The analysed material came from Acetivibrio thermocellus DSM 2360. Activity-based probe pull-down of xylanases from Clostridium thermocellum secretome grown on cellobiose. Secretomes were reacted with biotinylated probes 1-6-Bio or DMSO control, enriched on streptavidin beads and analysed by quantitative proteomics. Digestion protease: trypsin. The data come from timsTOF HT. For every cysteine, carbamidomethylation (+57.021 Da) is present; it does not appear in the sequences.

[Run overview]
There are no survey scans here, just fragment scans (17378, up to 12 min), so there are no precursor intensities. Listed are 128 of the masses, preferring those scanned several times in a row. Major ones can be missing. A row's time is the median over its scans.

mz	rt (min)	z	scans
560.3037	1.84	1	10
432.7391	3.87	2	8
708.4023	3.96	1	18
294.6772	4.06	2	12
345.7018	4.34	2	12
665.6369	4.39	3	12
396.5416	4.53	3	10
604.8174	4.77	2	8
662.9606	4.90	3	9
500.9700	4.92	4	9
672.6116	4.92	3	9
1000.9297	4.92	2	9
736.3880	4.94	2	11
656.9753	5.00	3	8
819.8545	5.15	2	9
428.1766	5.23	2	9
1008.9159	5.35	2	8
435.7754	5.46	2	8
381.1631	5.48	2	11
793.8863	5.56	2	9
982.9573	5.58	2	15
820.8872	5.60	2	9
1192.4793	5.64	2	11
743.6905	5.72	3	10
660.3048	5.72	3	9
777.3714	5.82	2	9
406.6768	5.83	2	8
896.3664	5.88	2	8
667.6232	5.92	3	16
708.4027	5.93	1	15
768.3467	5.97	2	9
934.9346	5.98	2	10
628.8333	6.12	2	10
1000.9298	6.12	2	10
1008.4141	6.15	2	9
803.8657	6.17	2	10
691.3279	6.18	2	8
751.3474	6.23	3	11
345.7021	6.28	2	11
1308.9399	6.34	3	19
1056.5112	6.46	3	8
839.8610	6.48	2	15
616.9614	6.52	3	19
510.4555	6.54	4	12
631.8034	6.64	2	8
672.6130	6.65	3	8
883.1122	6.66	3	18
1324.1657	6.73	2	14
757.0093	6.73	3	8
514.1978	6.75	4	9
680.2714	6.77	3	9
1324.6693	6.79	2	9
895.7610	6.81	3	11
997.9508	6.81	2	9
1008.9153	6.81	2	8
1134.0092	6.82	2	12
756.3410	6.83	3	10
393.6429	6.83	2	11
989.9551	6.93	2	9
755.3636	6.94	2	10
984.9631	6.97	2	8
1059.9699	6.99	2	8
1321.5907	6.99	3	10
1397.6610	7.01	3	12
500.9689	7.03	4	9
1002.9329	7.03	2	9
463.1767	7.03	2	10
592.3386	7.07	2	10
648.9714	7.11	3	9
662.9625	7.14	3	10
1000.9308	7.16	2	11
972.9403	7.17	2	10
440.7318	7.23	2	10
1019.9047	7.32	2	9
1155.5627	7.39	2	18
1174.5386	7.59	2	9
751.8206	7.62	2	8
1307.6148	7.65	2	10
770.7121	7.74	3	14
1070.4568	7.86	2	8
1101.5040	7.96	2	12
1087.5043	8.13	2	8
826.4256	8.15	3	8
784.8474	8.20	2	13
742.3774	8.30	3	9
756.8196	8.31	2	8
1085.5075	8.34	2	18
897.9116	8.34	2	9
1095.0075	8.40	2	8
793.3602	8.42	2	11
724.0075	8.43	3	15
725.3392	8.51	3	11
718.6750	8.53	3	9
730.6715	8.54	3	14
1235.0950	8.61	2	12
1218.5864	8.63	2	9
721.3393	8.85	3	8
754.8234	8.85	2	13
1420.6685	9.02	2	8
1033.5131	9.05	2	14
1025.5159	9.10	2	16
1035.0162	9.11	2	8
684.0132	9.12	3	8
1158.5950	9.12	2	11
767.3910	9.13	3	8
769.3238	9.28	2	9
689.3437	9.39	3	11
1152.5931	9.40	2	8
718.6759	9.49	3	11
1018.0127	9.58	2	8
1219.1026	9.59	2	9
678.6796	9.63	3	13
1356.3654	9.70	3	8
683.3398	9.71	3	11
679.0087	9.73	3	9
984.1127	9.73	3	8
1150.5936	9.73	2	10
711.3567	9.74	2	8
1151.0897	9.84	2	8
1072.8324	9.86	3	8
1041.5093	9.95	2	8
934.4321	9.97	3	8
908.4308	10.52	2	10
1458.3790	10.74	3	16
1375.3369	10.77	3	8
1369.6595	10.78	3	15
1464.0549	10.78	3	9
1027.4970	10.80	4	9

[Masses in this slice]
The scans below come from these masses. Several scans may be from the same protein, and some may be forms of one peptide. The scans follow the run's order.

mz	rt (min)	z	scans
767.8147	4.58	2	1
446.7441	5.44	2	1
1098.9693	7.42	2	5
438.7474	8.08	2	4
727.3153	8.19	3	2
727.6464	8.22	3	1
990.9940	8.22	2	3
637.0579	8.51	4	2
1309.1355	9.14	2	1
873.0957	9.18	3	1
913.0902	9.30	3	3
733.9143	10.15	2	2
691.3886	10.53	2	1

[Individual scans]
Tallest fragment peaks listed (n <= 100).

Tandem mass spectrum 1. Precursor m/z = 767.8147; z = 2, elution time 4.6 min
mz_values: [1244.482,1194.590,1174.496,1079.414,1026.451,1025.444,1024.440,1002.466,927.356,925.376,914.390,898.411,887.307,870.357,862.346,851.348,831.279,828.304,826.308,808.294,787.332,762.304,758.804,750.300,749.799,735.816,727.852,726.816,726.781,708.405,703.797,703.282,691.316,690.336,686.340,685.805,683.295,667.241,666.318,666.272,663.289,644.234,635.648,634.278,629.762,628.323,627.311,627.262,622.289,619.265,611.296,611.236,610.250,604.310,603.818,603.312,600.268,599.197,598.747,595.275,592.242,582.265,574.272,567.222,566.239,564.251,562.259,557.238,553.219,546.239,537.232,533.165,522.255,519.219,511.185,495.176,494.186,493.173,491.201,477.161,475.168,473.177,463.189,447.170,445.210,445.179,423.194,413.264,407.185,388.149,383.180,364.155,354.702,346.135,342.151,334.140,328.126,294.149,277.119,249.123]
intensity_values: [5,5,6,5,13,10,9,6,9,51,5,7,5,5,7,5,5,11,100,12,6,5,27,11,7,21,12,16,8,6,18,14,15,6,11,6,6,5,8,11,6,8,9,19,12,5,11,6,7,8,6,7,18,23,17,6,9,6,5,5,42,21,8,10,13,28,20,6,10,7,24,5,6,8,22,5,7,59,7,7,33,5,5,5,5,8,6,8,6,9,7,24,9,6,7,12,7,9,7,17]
Fragment annotation: {"y2 +M[Oxidation]K": 294.149, "y3 +E": 423.194, "y4 +N": 537.232, "y5 +E": 666.272, "y6 +C": 826.308, "y7 +V": 925.376, "y7++": 463.189, "y8 +V": 1024.440, "y10++ +SM[Oxidation]": 629.762, "y11++ +F": 703.282, "b2 +EF": 277.119, "b3 +S": 364.155, "b4 +M[Oxidation]": 511.185, "b5 +V": 610.250, "y4-H2O": 519.219, "y6-CH4SO": 762.304, "y6-H2O": 808.294, "b3-H2O": 346.135, "b4-H2O": 493.173, "b5-H2O": 592.242, "b6-H2O": 691.316, "b7-H2O": 851.348, "a2": 249.123, "precursor-CH4SO++": 735.816, "precursor-H2O++": 758.804, "int(SM[Oxidation]V)": 334.140, "int(CENE)": 533.165, "y8 isotope": 1025.444, "y8 2nd isotope": 1026.451}
Top hit: EFSM[Oxidation]VVCENEM[Oxidation]K (confidence 99%)
Protein: Endo-1,4-beta-xylanase Z (xynZ, P10478)

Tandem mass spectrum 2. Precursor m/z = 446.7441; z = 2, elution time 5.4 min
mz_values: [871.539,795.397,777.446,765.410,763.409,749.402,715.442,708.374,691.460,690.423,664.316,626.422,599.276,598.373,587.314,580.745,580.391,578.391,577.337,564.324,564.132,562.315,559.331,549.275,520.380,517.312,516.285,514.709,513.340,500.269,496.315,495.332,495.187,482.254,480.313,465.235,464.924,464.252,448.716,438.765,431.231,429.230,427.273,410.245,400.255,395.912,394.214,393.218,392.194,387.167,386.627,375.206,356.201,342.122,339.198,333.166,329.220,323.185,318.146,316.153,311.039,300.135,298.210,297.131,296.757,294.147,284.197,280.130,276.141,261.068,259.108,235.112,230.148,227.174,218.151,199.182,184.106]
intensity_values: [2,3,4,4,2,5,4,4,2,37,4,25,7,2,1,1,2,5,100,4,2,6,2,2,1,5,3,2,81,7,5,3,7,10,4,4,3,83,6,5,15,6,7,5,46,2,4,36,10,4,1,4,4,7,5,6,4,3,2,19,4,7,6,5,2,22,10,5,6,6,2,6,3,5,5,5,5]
Fragment annotation: {"y2 +M[Oxidation]K": 294.147, "y3 +V": 393.218, "y4 +A": 464.252, "y5 +L": 577.337, "y6 +L": 690.423, "y7 +S": 777.446, "b3 +DSL": 316.153, "b4 +L": 429.230, "b5 +A": 500.269, "y2-CH4SO": 230.148, "y3-CH4SO": 329.220, "y3-H2O": 375.206, "y4-CH4SO": 400.255, "y5-CH4SO": 513.340, "y6-CH4SO": 626.422, "b5-H2O": 482.254, "int(LL-CO)": 199.182, "int(LL)": 227.174, "int(LAV)": 284.197, "int(LLA)": 298.210, "int(AVM[Oxidation])": 318.146, "int(LAVM[Oxidation])": 431.231}
Top hit: DSLLAVM[Oxidation]K (confidence 99%)
Protein: Endo-1,4-beta-xylanase Z (xynZ, P10478)

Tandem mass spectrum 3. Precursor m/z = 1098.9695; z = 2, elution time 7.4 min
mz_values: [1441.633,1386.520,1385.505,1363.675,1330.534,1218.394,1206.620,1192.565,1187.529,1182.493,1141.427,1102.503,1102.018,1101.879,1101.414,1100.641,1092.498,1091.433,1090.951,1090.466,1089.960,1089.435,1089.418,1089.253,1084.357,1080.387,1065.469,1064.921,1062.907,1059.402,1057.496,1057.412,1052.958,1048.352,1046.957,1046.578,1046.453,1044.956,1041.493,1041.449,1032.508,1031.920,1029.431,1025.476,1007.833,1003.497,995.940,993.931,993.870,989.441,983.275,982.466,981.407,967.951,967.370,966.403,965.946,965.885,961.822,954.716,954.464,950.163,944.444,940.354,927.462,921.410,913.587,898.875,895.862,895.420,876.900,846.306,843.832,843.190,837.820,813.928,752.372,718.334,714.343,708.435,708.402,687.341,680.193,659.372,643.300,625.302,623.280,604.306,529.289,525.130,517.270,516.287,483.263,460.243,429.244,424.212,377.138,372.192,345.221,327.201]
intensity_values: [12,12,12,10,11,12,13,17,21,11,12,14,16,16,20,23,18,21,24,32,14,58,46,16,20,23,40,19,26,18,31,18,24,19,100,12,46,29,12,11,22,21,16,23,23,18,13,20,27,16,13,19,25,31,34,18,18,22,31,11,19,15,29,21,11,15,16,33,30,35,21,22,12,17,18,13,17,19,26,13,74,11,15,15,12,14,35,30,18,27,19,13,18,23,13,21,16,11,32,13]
Fragment annotation: {"y3 +GLR": 345.221, "y4 +N[Deamidated]": 460.243, "y5 +G": 517.270, "y6 +S": 604.306, "y9 +M[Oxidation]DD": 981.407, "y10 +C": 1141.427, "b5": 643.300, "b8 +VAN": 927.462, "b5-H2O": 625.302, "precursor-H2O++": 1089.960, "precursor-NH3++": 1090.466}
Top hit: IVEWDVANECM[Oxidation]DDSGN[Deamidated]GLR (confidence 60%); or none of these (confidence 40%)
Protein: Endo-1,4-beta-xylanase Z (xynZ, P10478), if the peptide is right

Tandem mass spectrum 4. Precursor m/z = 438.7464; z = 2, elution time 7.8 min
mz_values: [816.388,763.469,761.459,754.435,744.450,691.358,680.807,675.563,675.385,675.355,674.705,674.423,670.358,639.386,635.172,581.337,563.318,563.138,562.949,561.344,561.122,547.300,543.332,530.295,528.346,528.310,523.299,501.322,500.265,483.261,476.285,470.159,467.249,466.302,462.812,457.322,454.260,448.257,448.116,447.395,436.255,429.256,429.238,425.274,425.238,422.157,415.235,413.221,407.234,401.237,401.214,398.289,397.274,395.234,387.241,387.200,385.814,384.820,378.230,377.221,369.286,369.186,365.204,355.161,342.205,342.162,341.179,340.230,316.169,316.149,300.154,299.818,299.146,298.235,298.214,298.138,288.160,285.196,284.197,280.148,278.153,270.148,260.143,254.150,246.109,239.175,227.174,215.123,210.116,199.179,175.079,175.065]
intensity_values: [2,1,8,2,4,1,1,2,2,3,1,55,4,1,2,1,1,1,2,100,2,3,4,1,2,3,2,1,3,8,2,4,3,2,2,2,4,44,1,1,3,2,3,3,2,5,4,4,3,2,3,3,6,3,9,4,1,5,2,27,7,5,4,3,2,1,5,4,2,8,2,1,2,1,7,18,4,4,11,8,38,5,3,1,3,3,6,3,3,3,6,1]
Compared with scan 2, the neutral mass is about 16.00 Da lighter. Recurring here: that scan's b3, b4 and b5. Shifted by that mass: scan 2's y2 to 278.153, y3 to 377.221, y4 to 448.257, y5 to 561.344, y6 to 674.423.
Fragment annotation: {"y2 +MK": 278.153, "y3 +V": 377.221, "y4 +A": 448.257, "y5 +L": 561.344, "y6 +L": 674.423, "y7 +S": 761.459, "b3 +DSL": 316.149, "b4 +L": 429.238, "b5 +A": 500.265, "y2-H2O": 260.143, "b3-H2O": 298.138, "b6-H2O": 581.337, "a4": 401.237, "int(LL-CO)": 199.179, "int(LL)": 227.174, "int(LAV)": 284.197, "int(LLA)": 298.214, "int(LAVM)": 415.235}
Top hit: DSLLAVMK (confidence 99%)
Protein: Endo-1,4-beta-xylanase Z (xynZ, P10478)

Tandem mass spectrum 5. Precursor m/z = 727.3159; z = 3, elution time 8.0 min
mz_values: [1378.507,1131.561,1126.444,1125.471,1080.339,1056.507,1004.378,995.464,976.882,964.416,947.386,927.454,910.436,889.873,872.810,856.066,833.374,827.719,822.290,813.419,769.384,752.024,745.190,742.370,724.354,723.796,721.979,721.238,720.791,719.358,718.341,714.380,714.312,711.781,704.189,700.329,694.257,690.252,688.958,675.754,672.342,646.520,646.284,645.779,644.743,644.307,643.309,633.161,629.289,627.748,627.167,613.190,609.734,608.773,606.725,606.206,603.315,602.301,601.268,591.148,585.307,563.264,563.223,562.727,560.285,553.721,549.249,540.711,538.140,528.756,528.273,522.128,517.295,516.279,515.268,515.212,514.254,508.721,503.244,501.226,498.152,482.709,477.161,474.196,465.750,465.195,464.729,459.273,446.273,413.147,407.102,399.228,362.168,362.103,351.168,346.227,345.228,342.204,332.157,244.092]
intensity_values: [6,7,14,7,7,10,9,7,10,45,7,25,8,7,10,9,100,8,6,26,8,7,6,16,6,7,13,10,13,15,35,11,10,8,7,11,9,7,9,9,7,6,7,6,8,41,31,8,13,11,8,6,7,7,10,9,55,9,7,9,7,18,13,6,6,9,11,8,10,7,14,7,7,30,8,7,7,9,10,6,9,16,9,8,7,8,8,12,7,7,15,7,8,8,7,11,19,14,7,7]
Fragment annotation: {"y3 +GLR": 345.228, "y4 +N": 459.273, "y5 +G": 516.279, "y6 +S": 603.315, "y7 +D": 718.341, "y8 +D": 833.374, "y9 +M": 964.416, "y9++": 482.709, "y10++ +C": 562.727, "b3 +IVE": 342.204, "b4 +W": 528.273, "b5 +D": 643.309, "b6 +V": 742.370, "b7 +A": 813.419, "b8 +N": 927.454, "b9 +E": 1056.507, "y6-H2O": 585.307, "y7-H2O": 700.329, "y7-NH3++": 351.168, "y9-NH3": 947.386, "y9-NH3++": 474.196, "y10-H2O++": 553.721, "y12-NH3++": 675.754, "b6-H2O": 724.354, "b8-NH3": 910.436, "a6": 714.380, "int(NE)": 244.092, "int(MDD)": 362.103}
Top hit: IVEWDVANECMDDSGNGLR (confidence 99%)
Protein: Endo-1,4-beta-xylanase Z (xynZ, P10478)

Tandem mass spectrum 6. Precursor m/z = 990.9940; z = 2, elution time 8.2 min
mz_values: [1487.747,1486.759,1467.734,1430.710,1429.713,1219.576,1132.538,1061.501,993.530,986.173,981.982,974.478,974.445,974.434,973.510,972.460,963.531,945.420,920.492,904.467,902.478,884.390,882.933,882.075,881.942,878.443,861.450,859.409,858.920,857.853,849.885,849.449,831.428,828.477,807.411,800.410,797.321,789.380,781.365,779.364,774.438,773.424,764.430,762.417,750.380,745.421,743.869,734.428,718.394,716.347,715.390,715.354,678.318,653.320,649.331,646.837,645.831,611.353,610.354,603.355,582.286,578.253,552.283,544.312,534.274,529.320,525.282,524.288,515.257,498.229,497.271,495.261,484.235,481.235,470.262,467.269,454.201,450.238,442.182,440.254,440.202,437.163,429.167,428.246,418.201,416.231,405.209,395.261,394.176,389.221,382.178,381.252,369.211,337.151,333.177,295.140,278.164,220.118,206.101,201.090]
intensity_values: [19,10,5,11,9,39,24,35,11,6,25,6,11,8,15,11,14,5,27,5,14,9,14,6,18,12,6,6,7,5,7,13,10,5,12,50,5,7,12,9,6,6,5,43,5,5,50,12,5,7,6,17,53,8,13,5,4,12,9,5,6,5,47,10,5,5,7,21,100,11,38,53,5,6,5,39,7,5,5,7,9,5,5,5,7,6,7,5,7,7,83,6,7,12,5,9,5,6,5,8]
Fragment annotation: {"y3 +NER": 418.201, "y4 +P": 515.257, "y5 +Y": 678.318, "y6 +T": 779.364, "y9 +APN": 1061.501, "y10 +A": 1132.538, "y11 +S": 1219.576, "y13 +PI": 1429.713, "y13++": 715.354, "y14++ +G": 743.869, "y15++ +I": 800.410, "y16++ +Y": 881.942, "b3 +FAY": 382.178, "b4 +I": 495.261, "b5 +G": 552.283, "b6 +P": 649.331, "b7 +I": 762.417, "b8 +S": 849.449, "b9 +A": 920.492, "y4-NH3": 498.229, "y8-H2O": 972.460, "b5-H2O": 534.274, "b8-H2O": 831.428, "b9-H2O": 902.478, "b10-H2O": 973.510, "a5": 524.288, "a7": 734.428, "precursor-H2O++": 981.982, "int(PISA)": 369.211, "int(IGPI)": 381.252, "y13 isotope": 1430.710}
Top hit: FAYIGPISAAPNTYPNER (confidence 99%)
Protein: Endo-1,4-beta-xylanase Z (xynZ, P10478)

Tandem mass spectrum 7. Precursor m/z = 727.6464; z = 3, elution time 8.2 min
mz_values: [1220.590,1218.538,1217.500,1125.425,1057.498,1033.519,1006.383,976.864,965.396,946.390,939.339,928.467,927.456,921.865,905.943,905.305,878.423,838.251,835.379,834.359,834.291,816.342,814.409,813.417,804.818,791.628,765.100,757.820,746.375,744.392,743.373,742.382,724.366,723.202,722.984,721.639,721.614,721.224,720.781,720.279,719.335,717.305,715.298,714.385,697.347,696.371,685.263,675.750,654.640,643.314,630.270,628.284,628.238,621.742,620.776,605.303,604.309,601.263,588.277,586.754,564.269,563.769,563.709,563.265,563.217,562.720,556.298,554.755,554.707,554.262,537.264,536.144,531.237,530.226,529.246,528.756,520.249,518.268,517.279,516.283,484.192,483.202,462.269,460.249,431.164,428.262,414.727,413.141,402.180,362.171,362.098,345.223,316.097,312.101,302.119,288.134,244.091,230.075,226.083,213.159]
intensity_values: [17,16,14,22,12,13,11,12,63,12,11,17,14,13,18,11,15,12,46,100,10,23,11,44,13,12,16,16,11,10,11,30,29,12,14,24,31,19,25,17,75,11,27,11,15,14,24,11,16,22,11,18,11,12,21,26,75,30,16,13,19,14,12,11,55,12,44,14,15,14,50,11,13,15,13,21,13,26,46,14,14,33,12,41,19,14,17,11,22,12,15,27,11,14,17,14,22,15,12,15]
Compared with scan 5, this peptide measures about 0.99 Da heavier. The peaks in common include scan 5's b5, b6, b7, b8 and y3. Shifted by that mass: that scan's y5 to 517.279, y6 to 604.309, y7 to 719.335, y8 to 834.359, y9 to 965.396.
Fragment annotation: {"y3 +GLR": 345.223, "y4 +N[Deamidated]": 460.249, "y5 +G": 517.279, "y6 +S": 604.309, "y7 +D": 719.335, "y8 +D": 834.359, "y9 +M": 965.396, "y9++": 483.202, "y10 +C": 1125.425, "y10++": 563.217, "y13++ +ANE": 720.279, "b2 +IV": 213.159, "b5 +EWD": 643.314, "b6 +V": 742.382, "b7 +A": 813.417, "b8 +N": 927.456, "y8-H2O": 816.342, "y10-NH3++": 554.707, "y12-H2O++": 675.750, "b6-H2O": 724.366, "a6": 714.385, "precursor-H2O+++": 721.639, "int(GN[Deamidated]G)": 230.075, "int(MDD)": 362.098, "int(VEWD)": 530.226, "int(ECMD)": 536.144, "y13++ isotope": 720.781}
Top hit: IVEWDVANECMDDSGN[Deamidated]GLR (confidence 98%)
Protein: Endo-1,4-beta-xylanase Z (xynZ, P10478)

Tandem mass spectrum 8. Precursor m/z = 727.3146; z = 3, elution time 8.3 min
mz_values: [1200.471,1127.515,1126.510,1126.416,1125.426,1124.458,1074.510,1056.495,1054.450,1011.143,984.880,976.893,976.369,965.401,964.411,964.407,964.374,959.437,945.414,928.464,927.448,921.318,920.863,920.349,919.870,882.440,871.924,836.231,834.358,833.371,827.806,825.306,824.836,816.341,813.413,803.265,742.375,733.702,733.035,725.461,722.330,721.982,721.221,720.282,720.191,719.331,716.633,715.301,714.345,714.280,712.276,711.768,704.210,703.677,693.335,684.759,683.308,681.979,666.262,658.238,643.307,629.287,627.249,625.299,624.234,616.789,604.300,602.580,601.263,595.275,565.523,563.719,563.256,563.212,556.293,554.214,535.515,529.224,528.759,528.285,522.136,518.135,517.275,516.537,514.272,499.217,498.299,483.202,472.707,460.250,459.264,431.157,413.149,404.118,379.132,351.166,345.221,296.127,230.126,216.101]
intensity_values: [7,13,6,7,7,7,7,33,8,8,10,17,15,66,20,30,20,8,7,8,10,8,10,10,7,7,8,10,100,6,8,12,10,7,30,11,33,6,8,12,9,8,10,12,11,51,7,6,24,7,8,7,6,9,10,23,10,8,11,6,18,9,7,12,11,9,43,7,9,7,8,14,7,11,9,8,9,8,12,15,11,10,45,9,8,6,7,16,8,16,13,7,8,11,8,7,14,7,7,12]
Same precursor as scan 5 and at about the same time. Shared peaks include scan 5's b6, b7, b8, b9, y3, y4, y8 and y9.
Fragment annotation: {"y3 +GLR": 345.221, "y4 +N": 459.264, "y8": 833.371, "y9 +M": 964.411, "y10 +C": 1124.458, "y11++ +E": 627.249, "y16++": 919.870, "b4": 528.285, "b5 +D": 643.307, "b6 +V": 742.375, "b7 +A": 813.413, "b8 +N": 927.448, "b9 +E": 1056.495, "y7-NH3++": 351.166, "y8-NH3": 816.341, "y10-NH3++": 554.214, "b5-H2O": 625.299}
Top hit: IVEWDVANECMDDSGNGLR (confidence 99%)
Protein: Endo-1,4-beta-xylanase Z (xynZ, P10478)

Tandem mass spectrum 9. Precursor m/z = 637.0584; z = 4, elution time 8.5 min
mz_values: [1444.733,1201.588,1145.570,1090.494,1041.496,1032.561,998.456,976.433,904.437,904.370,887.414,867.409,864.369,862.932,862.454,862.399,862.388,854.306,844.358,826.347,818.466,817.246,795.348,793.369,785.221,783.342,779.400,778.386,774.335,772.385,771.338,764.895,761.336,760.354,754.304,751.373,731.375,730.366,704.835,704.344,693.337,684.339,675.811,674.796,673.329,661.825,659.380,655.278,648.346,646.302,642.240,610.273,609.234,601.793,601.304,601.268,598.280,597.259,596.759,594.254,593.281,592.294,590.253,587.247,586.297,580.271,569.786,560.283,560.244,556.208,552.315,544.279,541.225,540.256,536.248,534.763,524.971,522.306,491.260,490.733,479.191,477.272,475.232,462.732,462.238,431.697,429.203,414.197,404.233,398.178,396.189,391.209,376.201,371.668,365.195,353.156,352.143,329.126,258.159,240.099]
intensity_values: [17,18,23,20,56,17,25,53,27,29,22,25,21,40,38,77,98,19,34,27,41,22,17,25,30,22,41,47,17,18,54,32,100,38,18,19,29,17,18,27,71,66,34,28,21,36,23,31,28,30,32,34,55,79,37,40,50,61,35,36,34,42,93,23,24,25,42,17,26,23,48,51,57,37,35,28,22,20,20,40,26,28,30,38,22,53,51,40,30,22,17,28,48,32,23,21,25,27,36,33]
Fragment annotation: {"y3 +WNR": 475.232, "y5 +GN": 646.302, "y6 +N": 760.354, "b5": 522.306, "b9++": 544.279, "b10 +N": 1201.588, "b10++": 601.304, "b12++ +PS": 693.337, "y7-NH3": 844.358, "b4-H2O": 391.209, "b10-H2O++": 592.294, "b12-H2O++": 684.339}
Top hit: GHTLIWHNQNPSWLTNGNWNR (confidence 90%)
Protein: Endo-1,4-beta-xylanase Z (xynZ, P10478)

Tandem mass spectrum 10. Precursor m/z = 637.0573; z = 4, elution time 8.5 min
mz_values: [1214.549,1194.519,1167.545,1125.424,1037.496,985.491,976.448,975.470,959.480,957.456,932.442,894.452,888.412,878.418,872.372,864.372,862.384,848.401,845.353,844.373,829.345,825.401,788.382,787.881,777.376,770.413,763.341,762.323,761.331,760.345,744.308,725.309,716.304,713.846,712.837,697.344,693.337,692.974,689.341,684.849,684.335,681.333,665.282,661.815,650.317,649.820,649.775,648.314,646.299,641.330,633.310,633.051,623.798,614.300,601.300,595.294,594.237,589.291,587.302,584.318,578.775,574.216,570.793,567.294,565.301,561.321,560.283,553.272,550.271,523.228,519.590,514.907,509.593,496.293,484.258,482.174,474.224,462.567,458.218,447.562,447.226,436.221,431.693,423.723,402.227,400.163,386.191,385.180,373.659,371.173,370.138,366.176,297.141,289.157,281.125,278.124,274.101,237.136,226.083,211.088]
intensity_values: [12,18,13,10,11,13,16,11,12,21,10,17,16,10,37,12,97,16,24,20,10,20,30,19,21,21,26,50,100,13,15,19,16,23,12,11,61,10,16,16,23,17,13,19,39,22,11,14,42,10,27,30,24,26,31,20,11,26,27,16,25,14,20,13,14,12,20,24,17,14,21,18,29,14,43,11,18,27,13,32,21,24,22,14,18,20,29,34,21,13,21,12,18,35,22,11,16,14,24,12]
Same precursor as scan 9 and at about the same time. Shared peaks include scan 9's b10++, b12++, y5 and y6.
Fragment annotation: {"y2 +NR": 289.157, "y4 +NW": 589.291, "y5 +G": 646.299, "y6 +N": 760.345, "b8": 959.480, "b10++ +QN": 601.300, "b11++ +P": 649.820, "b12++ +S": 693.337, "b12+++": 462.567, "y3-NH3": 458.218, "y7-NH3": 844.373, "y8-NH3": 957.456, "y19-NH3++": 1167.545, "b3-H2O": 278.124, "b12-H2O++": 684.335, "b13-H2O++": 777.376}
Top hit: GHTLIWHNQNPSWLTNGNWNR (confidence 90%)
Protein: Endo-1,4-beta-xylanase Z (xynZ, P10478)

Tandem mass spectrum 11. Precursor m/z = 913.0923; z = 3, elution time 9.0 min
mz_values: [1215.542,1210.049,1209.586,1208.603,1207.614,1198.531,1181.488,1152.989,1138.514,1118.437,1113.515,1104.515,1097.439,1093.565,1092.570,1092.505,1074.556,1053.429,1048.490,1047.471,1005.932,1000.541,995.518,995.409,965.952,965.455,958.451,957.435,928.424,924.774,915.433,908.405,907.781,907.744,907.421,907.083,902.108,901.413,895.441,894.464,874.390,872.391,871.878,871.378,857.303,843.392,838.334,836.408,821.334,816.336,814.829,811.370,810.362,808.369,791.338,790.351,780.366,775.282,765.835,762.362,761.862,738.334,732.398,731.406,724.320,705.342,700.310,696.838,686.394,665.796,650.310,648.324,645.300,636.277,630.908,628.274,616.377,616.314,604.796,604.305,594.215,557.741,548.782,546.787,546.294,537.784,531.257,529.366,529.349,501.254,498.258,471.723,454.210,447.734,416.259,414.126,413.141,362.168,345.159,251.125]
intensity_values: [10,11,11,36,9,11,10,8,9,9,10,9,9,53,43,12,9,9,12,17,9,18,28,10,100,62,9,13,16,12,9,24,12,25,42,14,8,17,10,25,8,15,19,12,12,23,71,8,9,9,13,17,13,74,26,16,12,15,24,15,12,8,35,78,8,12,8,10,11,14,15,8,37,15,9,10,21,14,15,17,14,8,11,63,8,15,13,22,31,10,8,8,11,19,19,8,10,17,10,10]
Fragment annotation: {"y3 +LQR": 416.259, "y4 +I": 529.349, "y5 +S": 616.377, "y6 +N[Deamidated]": 731.406, "y7 +Y": 894.464, "y7++": 447.734, "y8 +T": 995.518, "y8++": 498.258, "y9 +P": 1092.570, "y9++": 546.787, "y10 +D": 1207.614, "y10++": 604.305, "y13++ +NNS": 761.862, "y14++ +Y": 843.392, "y16++ +PF": 965.455, "b5": 531.257, "b6 +N": 645.300, "b7 +Y": 808.369, "b10 +PFY": 1215.542, "y9-H2O": 1074.556, "y9-H2O++": 537.784, "y15-NH3++": 908.405, "b6-NH3": 628.274, "b7-H2O": 790.351, "b7-NH3": 791.338, "b10-NH3": 1198.531, "a7": 780.366, "precursor-H2O+++": 907.083, "precursor-NH3+++": 907.421, "int(PTY)": 362.168, "int(PFYNN)": 636.277, "y13++ isotope": 762.362, "y16++ isotope": 965.952, "y9 isotope": 1093.565}
Top hit: IGTCVNYPFYNNSDPTYN[Deamidated]SILQR (confidence 99%)
Protein: Endo-1,4-beta-xylanase Z (xynZ, P10478)

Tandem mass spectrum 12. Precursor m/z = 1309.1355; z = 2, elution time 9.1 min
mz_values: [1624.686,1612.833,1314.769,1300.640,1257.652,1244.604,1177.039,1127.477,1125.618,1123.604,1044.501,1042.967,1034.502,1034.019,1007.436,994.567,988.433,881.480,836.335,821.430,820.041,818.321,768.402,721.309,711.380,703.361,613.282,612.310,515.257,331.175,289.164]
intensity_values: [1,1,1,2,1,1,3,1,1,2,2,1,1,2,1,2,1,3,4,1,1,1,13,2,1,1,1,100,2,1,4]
Fragment annotation: {"y3 +GGR": 289.164, "y5 +PE": 515.257, "y6 +P": 612.310, "y7 +V": 711.380, "y8 +G": 768.402, "y9 +I": 881.480, "y10 +I": 994.567, "y11 +E": 1123.604, "b6": 721.309, "b7 +D": 836.335, "b7-H2O": 818.321, "b9-H2O": 988.433, "precursor-NH3++": 1300.640}
Top hit: IEAEDYDGINSSSIEIIGVPPEGGR (confidence 90%)
Protein: Endo-1,4-beta-xylanase Z (xynZ, P10478)

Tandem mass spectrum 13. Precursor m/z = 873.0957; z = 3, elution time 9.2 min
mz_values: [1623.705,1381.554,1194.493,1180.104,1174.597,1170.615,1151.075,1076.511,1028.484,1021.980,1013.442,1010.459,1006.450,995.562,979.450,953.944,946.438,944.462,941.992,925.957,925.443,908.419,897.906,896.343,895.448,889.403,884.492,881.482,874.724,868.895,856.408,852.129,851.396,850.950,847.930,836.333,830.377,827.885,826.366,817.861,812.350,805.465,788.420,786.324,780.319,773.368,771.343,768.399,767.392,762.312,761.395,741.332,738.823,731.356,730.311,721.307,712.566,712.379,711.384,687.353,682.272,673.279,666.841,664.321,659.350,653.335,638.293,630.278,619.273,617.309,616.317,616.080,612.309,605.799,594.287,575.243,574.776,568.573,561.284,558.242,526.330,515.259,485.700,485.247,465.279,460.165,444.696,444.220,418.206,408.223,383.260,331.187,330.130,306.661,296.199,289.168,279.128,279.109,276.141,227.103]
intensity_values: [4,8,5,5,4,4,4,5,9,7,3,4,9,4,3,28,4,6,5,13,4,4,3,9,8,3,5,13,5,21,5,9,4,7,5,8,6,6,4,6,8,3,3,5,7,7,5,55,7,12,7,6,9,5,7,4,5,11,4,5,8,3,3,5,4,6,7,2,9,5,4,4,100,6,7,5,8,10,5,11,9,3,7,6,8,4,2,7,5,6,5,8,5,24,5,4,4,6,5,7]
Same neutral mass as scan 12, in a different charge state and at about the same time. Shared peaks include that scan's b6, b7, y5, y6, y7, y8 and y9.
Fragment annotation: {"y4": 418.206, "y5 +P": 515.259, "y6 +P": 612.309, "y6++": 306.661, "y7 +V": 711.384, "y8 +G": 768.399, "y9 +I": 881.482, "b5": 558.242, "b6 +Y": 721.307, "b7 +D": 836.333, "b9 +GI": 1006.450, "b13": 1381.554, "b15 +IE": 1623.705, "int(EAE)": 330.130}
Top hit: IEAEDYDGINSSSIEIIGVPPEGGR (confidence 99%)
Protein: Endo-1,4-beta-xylanase Z (xynZ, P10478)

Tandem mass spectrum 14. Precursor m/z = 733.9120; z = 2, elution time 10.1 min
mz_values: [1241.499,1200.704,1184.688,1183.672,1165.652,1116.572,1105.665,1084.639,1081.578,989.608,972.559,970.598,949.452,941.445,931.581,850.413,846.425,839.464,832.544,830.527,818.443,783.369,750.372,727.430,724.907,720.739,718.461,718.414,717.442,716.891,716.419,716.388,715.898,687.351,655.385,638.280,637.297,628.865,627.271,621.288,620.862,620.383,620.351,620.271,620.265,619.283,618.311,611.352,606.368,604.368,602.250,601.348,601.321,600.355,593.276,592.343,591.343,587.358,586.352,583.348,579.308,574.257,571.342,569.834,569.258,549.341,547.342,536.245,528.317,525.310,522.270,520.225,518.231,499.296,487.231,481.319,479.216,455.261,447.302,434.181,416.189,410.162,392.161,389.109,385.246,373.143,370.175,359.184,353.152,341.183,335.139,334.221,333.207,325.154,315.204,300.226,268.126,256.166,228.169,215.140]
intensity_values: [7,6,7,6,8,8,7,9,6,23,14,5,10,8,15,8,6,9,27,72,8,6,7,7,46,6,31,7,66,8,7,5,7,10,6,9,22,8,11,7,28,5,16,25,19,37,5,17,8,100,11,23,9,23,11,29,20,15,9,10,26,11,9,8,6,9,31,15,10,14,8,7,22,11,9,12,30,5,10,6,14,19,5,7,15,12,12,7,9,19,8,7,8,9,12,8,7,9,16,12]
Fragment annotation: -
Top hit: unidentified

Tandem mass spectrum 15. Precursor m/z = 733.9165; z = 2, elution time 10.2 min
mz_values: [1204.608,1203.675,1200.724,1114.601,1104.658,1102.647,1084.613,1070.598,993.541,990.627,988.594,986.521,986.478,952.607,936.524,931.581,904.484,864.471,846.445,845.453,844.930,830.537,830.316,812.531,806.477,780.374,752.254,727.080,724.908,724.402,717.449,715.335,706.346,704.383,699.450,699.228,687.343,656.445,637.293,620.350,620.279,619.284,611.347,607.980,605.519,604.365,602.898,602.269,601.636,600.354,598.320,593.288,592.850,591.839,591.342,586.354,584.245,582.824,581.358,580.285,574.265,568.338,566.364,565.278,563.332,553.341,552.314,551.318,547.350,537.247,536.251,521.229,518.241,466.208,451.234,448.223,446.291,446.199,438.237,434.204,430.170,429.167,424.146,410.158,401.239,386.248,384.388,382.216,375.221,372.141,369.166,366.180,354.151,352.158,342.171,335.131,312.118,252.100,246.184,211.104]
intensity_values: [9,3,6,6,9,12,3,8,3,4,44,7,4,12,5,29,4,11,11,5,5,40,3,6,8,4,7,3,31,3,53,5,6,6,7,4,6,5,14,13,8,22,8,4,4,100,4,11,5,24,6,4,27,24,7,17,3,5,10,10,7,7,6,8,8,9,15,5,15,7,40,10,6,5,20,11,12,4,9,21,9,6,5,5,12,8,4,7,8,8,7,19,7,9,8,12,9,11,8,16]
Fragment annotation: {"y2 +VK": 246.184, "y4 +LS": 446.291, "y5 +T": 547.350, "y6 +G": 604.365, "y7 +I": 717.449, "y8 +L": 830.537, "y9 +T": 931.581, "y10 +G": 988.594, "y11 +N": 1102.647, "y12++ +P": 600.354, "b2 +LN[Ammonia-loss]": 211.104, "b6": 536.251, "b7 +T": 637.293, "y6-H2O": 586.354, "y7-H2O": 699.450, "y8-H2O": 812.531, "y12-H2O++": 591.342, "y12-NH3++": 591.839, "y13-NH3++": 620.350, "b6-H2O": 518.241, "b7-H2O": 619.284, "b7-NH3": 620.279, "b9-H2O": 845.453, "b9-NH3": 846.445, "b13-NH3": 1204.608, "precursor-H2O++": 724.908, "int(N[Ammonia-loss]GP)": 252.100, "int(TLSV)": 401.239}
Top hit: LN[Ammonia-loss]GPNGTLIGTLSVK (confidence 45%); or LNGPN[Ammonia-loss]GTLIGTLSVK (confidence 20%); or none of these (confidence 35%)
Protein: Endo-1,4-beta-xylanase Z (xynZ, P10478), if the peptide is right

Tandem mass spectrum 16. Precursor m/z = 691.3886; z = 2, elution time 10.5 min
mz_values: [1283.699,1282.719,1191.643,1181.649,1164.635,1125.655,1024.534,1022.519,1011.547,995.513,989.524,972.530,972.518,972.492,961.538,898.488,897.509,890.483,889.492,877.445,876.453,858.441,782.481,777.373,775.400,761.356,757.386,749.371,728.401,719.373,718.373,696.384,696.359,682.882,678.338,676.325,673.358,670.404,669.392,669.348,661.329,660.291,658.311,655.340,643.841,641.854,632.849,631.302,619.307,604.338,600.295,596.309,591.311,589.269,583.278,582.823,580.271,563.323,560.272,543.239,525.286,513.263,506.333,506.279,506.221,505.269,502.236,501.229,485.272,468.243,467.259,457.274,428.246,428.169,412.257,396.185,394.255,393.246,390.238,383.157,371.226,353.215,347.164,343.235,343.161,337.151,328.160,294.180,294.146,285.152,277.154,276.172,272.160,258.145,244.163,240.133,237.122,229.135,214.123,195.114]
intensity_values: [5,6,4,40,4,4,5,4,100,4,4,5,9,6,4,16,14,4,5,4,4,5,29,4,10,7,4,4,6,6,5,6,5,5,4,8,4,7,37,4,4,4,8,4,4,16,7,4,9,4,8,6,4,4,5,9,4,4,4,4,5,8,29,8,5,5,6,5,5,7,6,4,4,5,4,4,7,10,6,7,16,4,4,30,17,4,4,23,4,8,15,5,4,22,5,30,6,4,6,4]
Fragment annotation: {"y2 +FK": 294.180, "y3 +V": 393.246, "y4 +L": 506.333, "y5 +Y": 669.392, "y6 +L": 782.481, "y7 +D": 897.509, "y8 +N": 1011.547, "y8++": 506.279, "y10 +GI": 1181.649, "y11 +T": 1282.719, "y11++": 641.854, "b3 +VTG": 258.145, "b4 +I": 371.226, "b5 +N": 485.272, "b6 +D": 600.295, "b8 +LY": 876.453, "b9 +L": 989.524, "y2-H2O": 276.172, "y2-NH3": 277.154, "y10-NH3": 1164.635, "y10-NH3++": 582.823, "y11-H2O++": 632.849, "b3-H2O": 240.133, "b4-H2O": 353.215, "b5-H2O": 467.259, "b5-NH3": 468.243, "b6-NH3": 583.278, "b7-NH3": 696.359, "b8-H2O": 858.441, "b9-NH3": 972.492, "a4": 343.235, "a5": 457.274, "a9": 961.538, "precursor-NH3++": 682.882, "int(TGI)": 272.160, "int(IND)": 343.161, "int(LYL)": 390.238, "int(NDLY)": 506.221}
Top hit: VTGINDLYLVFK (confidence 99%)
Protein: Endo-1,4-beta-xylanase Z (xynZ, P10478)

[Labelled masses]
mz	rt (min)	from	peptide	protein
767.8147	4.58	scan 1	EFSM[Oxidation]VVCENEM[Oxidation]K	xynZ
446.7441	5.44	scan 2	DSLLAVM[Oxidation]K	xynZ
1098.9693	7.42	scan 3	IVEWDVANECM[Oxidation]DDSGN[Deamidated]GLR (uncertain)	xynZ, if the peptide is right
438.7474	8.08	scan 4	DSLLAVMK	xynZ
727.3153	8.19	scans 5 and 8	IVEWDVANECMDDSGNGLR	xynZ
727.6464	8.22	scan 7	IVEWDVANECMDDSGN[Deamidated]GLR	xynZ
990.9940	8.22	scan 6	FAYIGPISAAPNTYPNER	xynZ
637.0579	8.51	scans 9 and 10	GHTLIWHNQNPSWLTNGNWNR	xynZ
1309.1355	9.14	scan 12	IEAEDYDGINSSSIEIIGVPPEGGR	xynZ
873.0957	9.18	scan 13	IEAEDYDGINSSSIEIIGVPPEGGR	xynZ
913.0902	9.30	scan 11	IGTCVNYPFYNNSDPTYN[Deamidated]SILQR	xynZ
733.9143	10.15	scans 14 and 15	LN[Ammonia-loss]GPNGTLIGTLSVK (only a guess)	xynZ, if the peptide is right
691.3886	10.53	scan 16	VTGINDLYLVFK	xynZ

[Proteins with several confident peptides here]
- Scans 1, 2, 4, 5, 6, 7, 8, 9, 10, 11, 12, 13 and 16: 8 peptides of Endo-1,4-beta-xylanase Z (xynZ, P10478). These scans cover residues 189-206, 301-325, 398-409, 529-563, 595-623 and 637-655 of its 837 residues. Scans 3 and 15 may belong here too.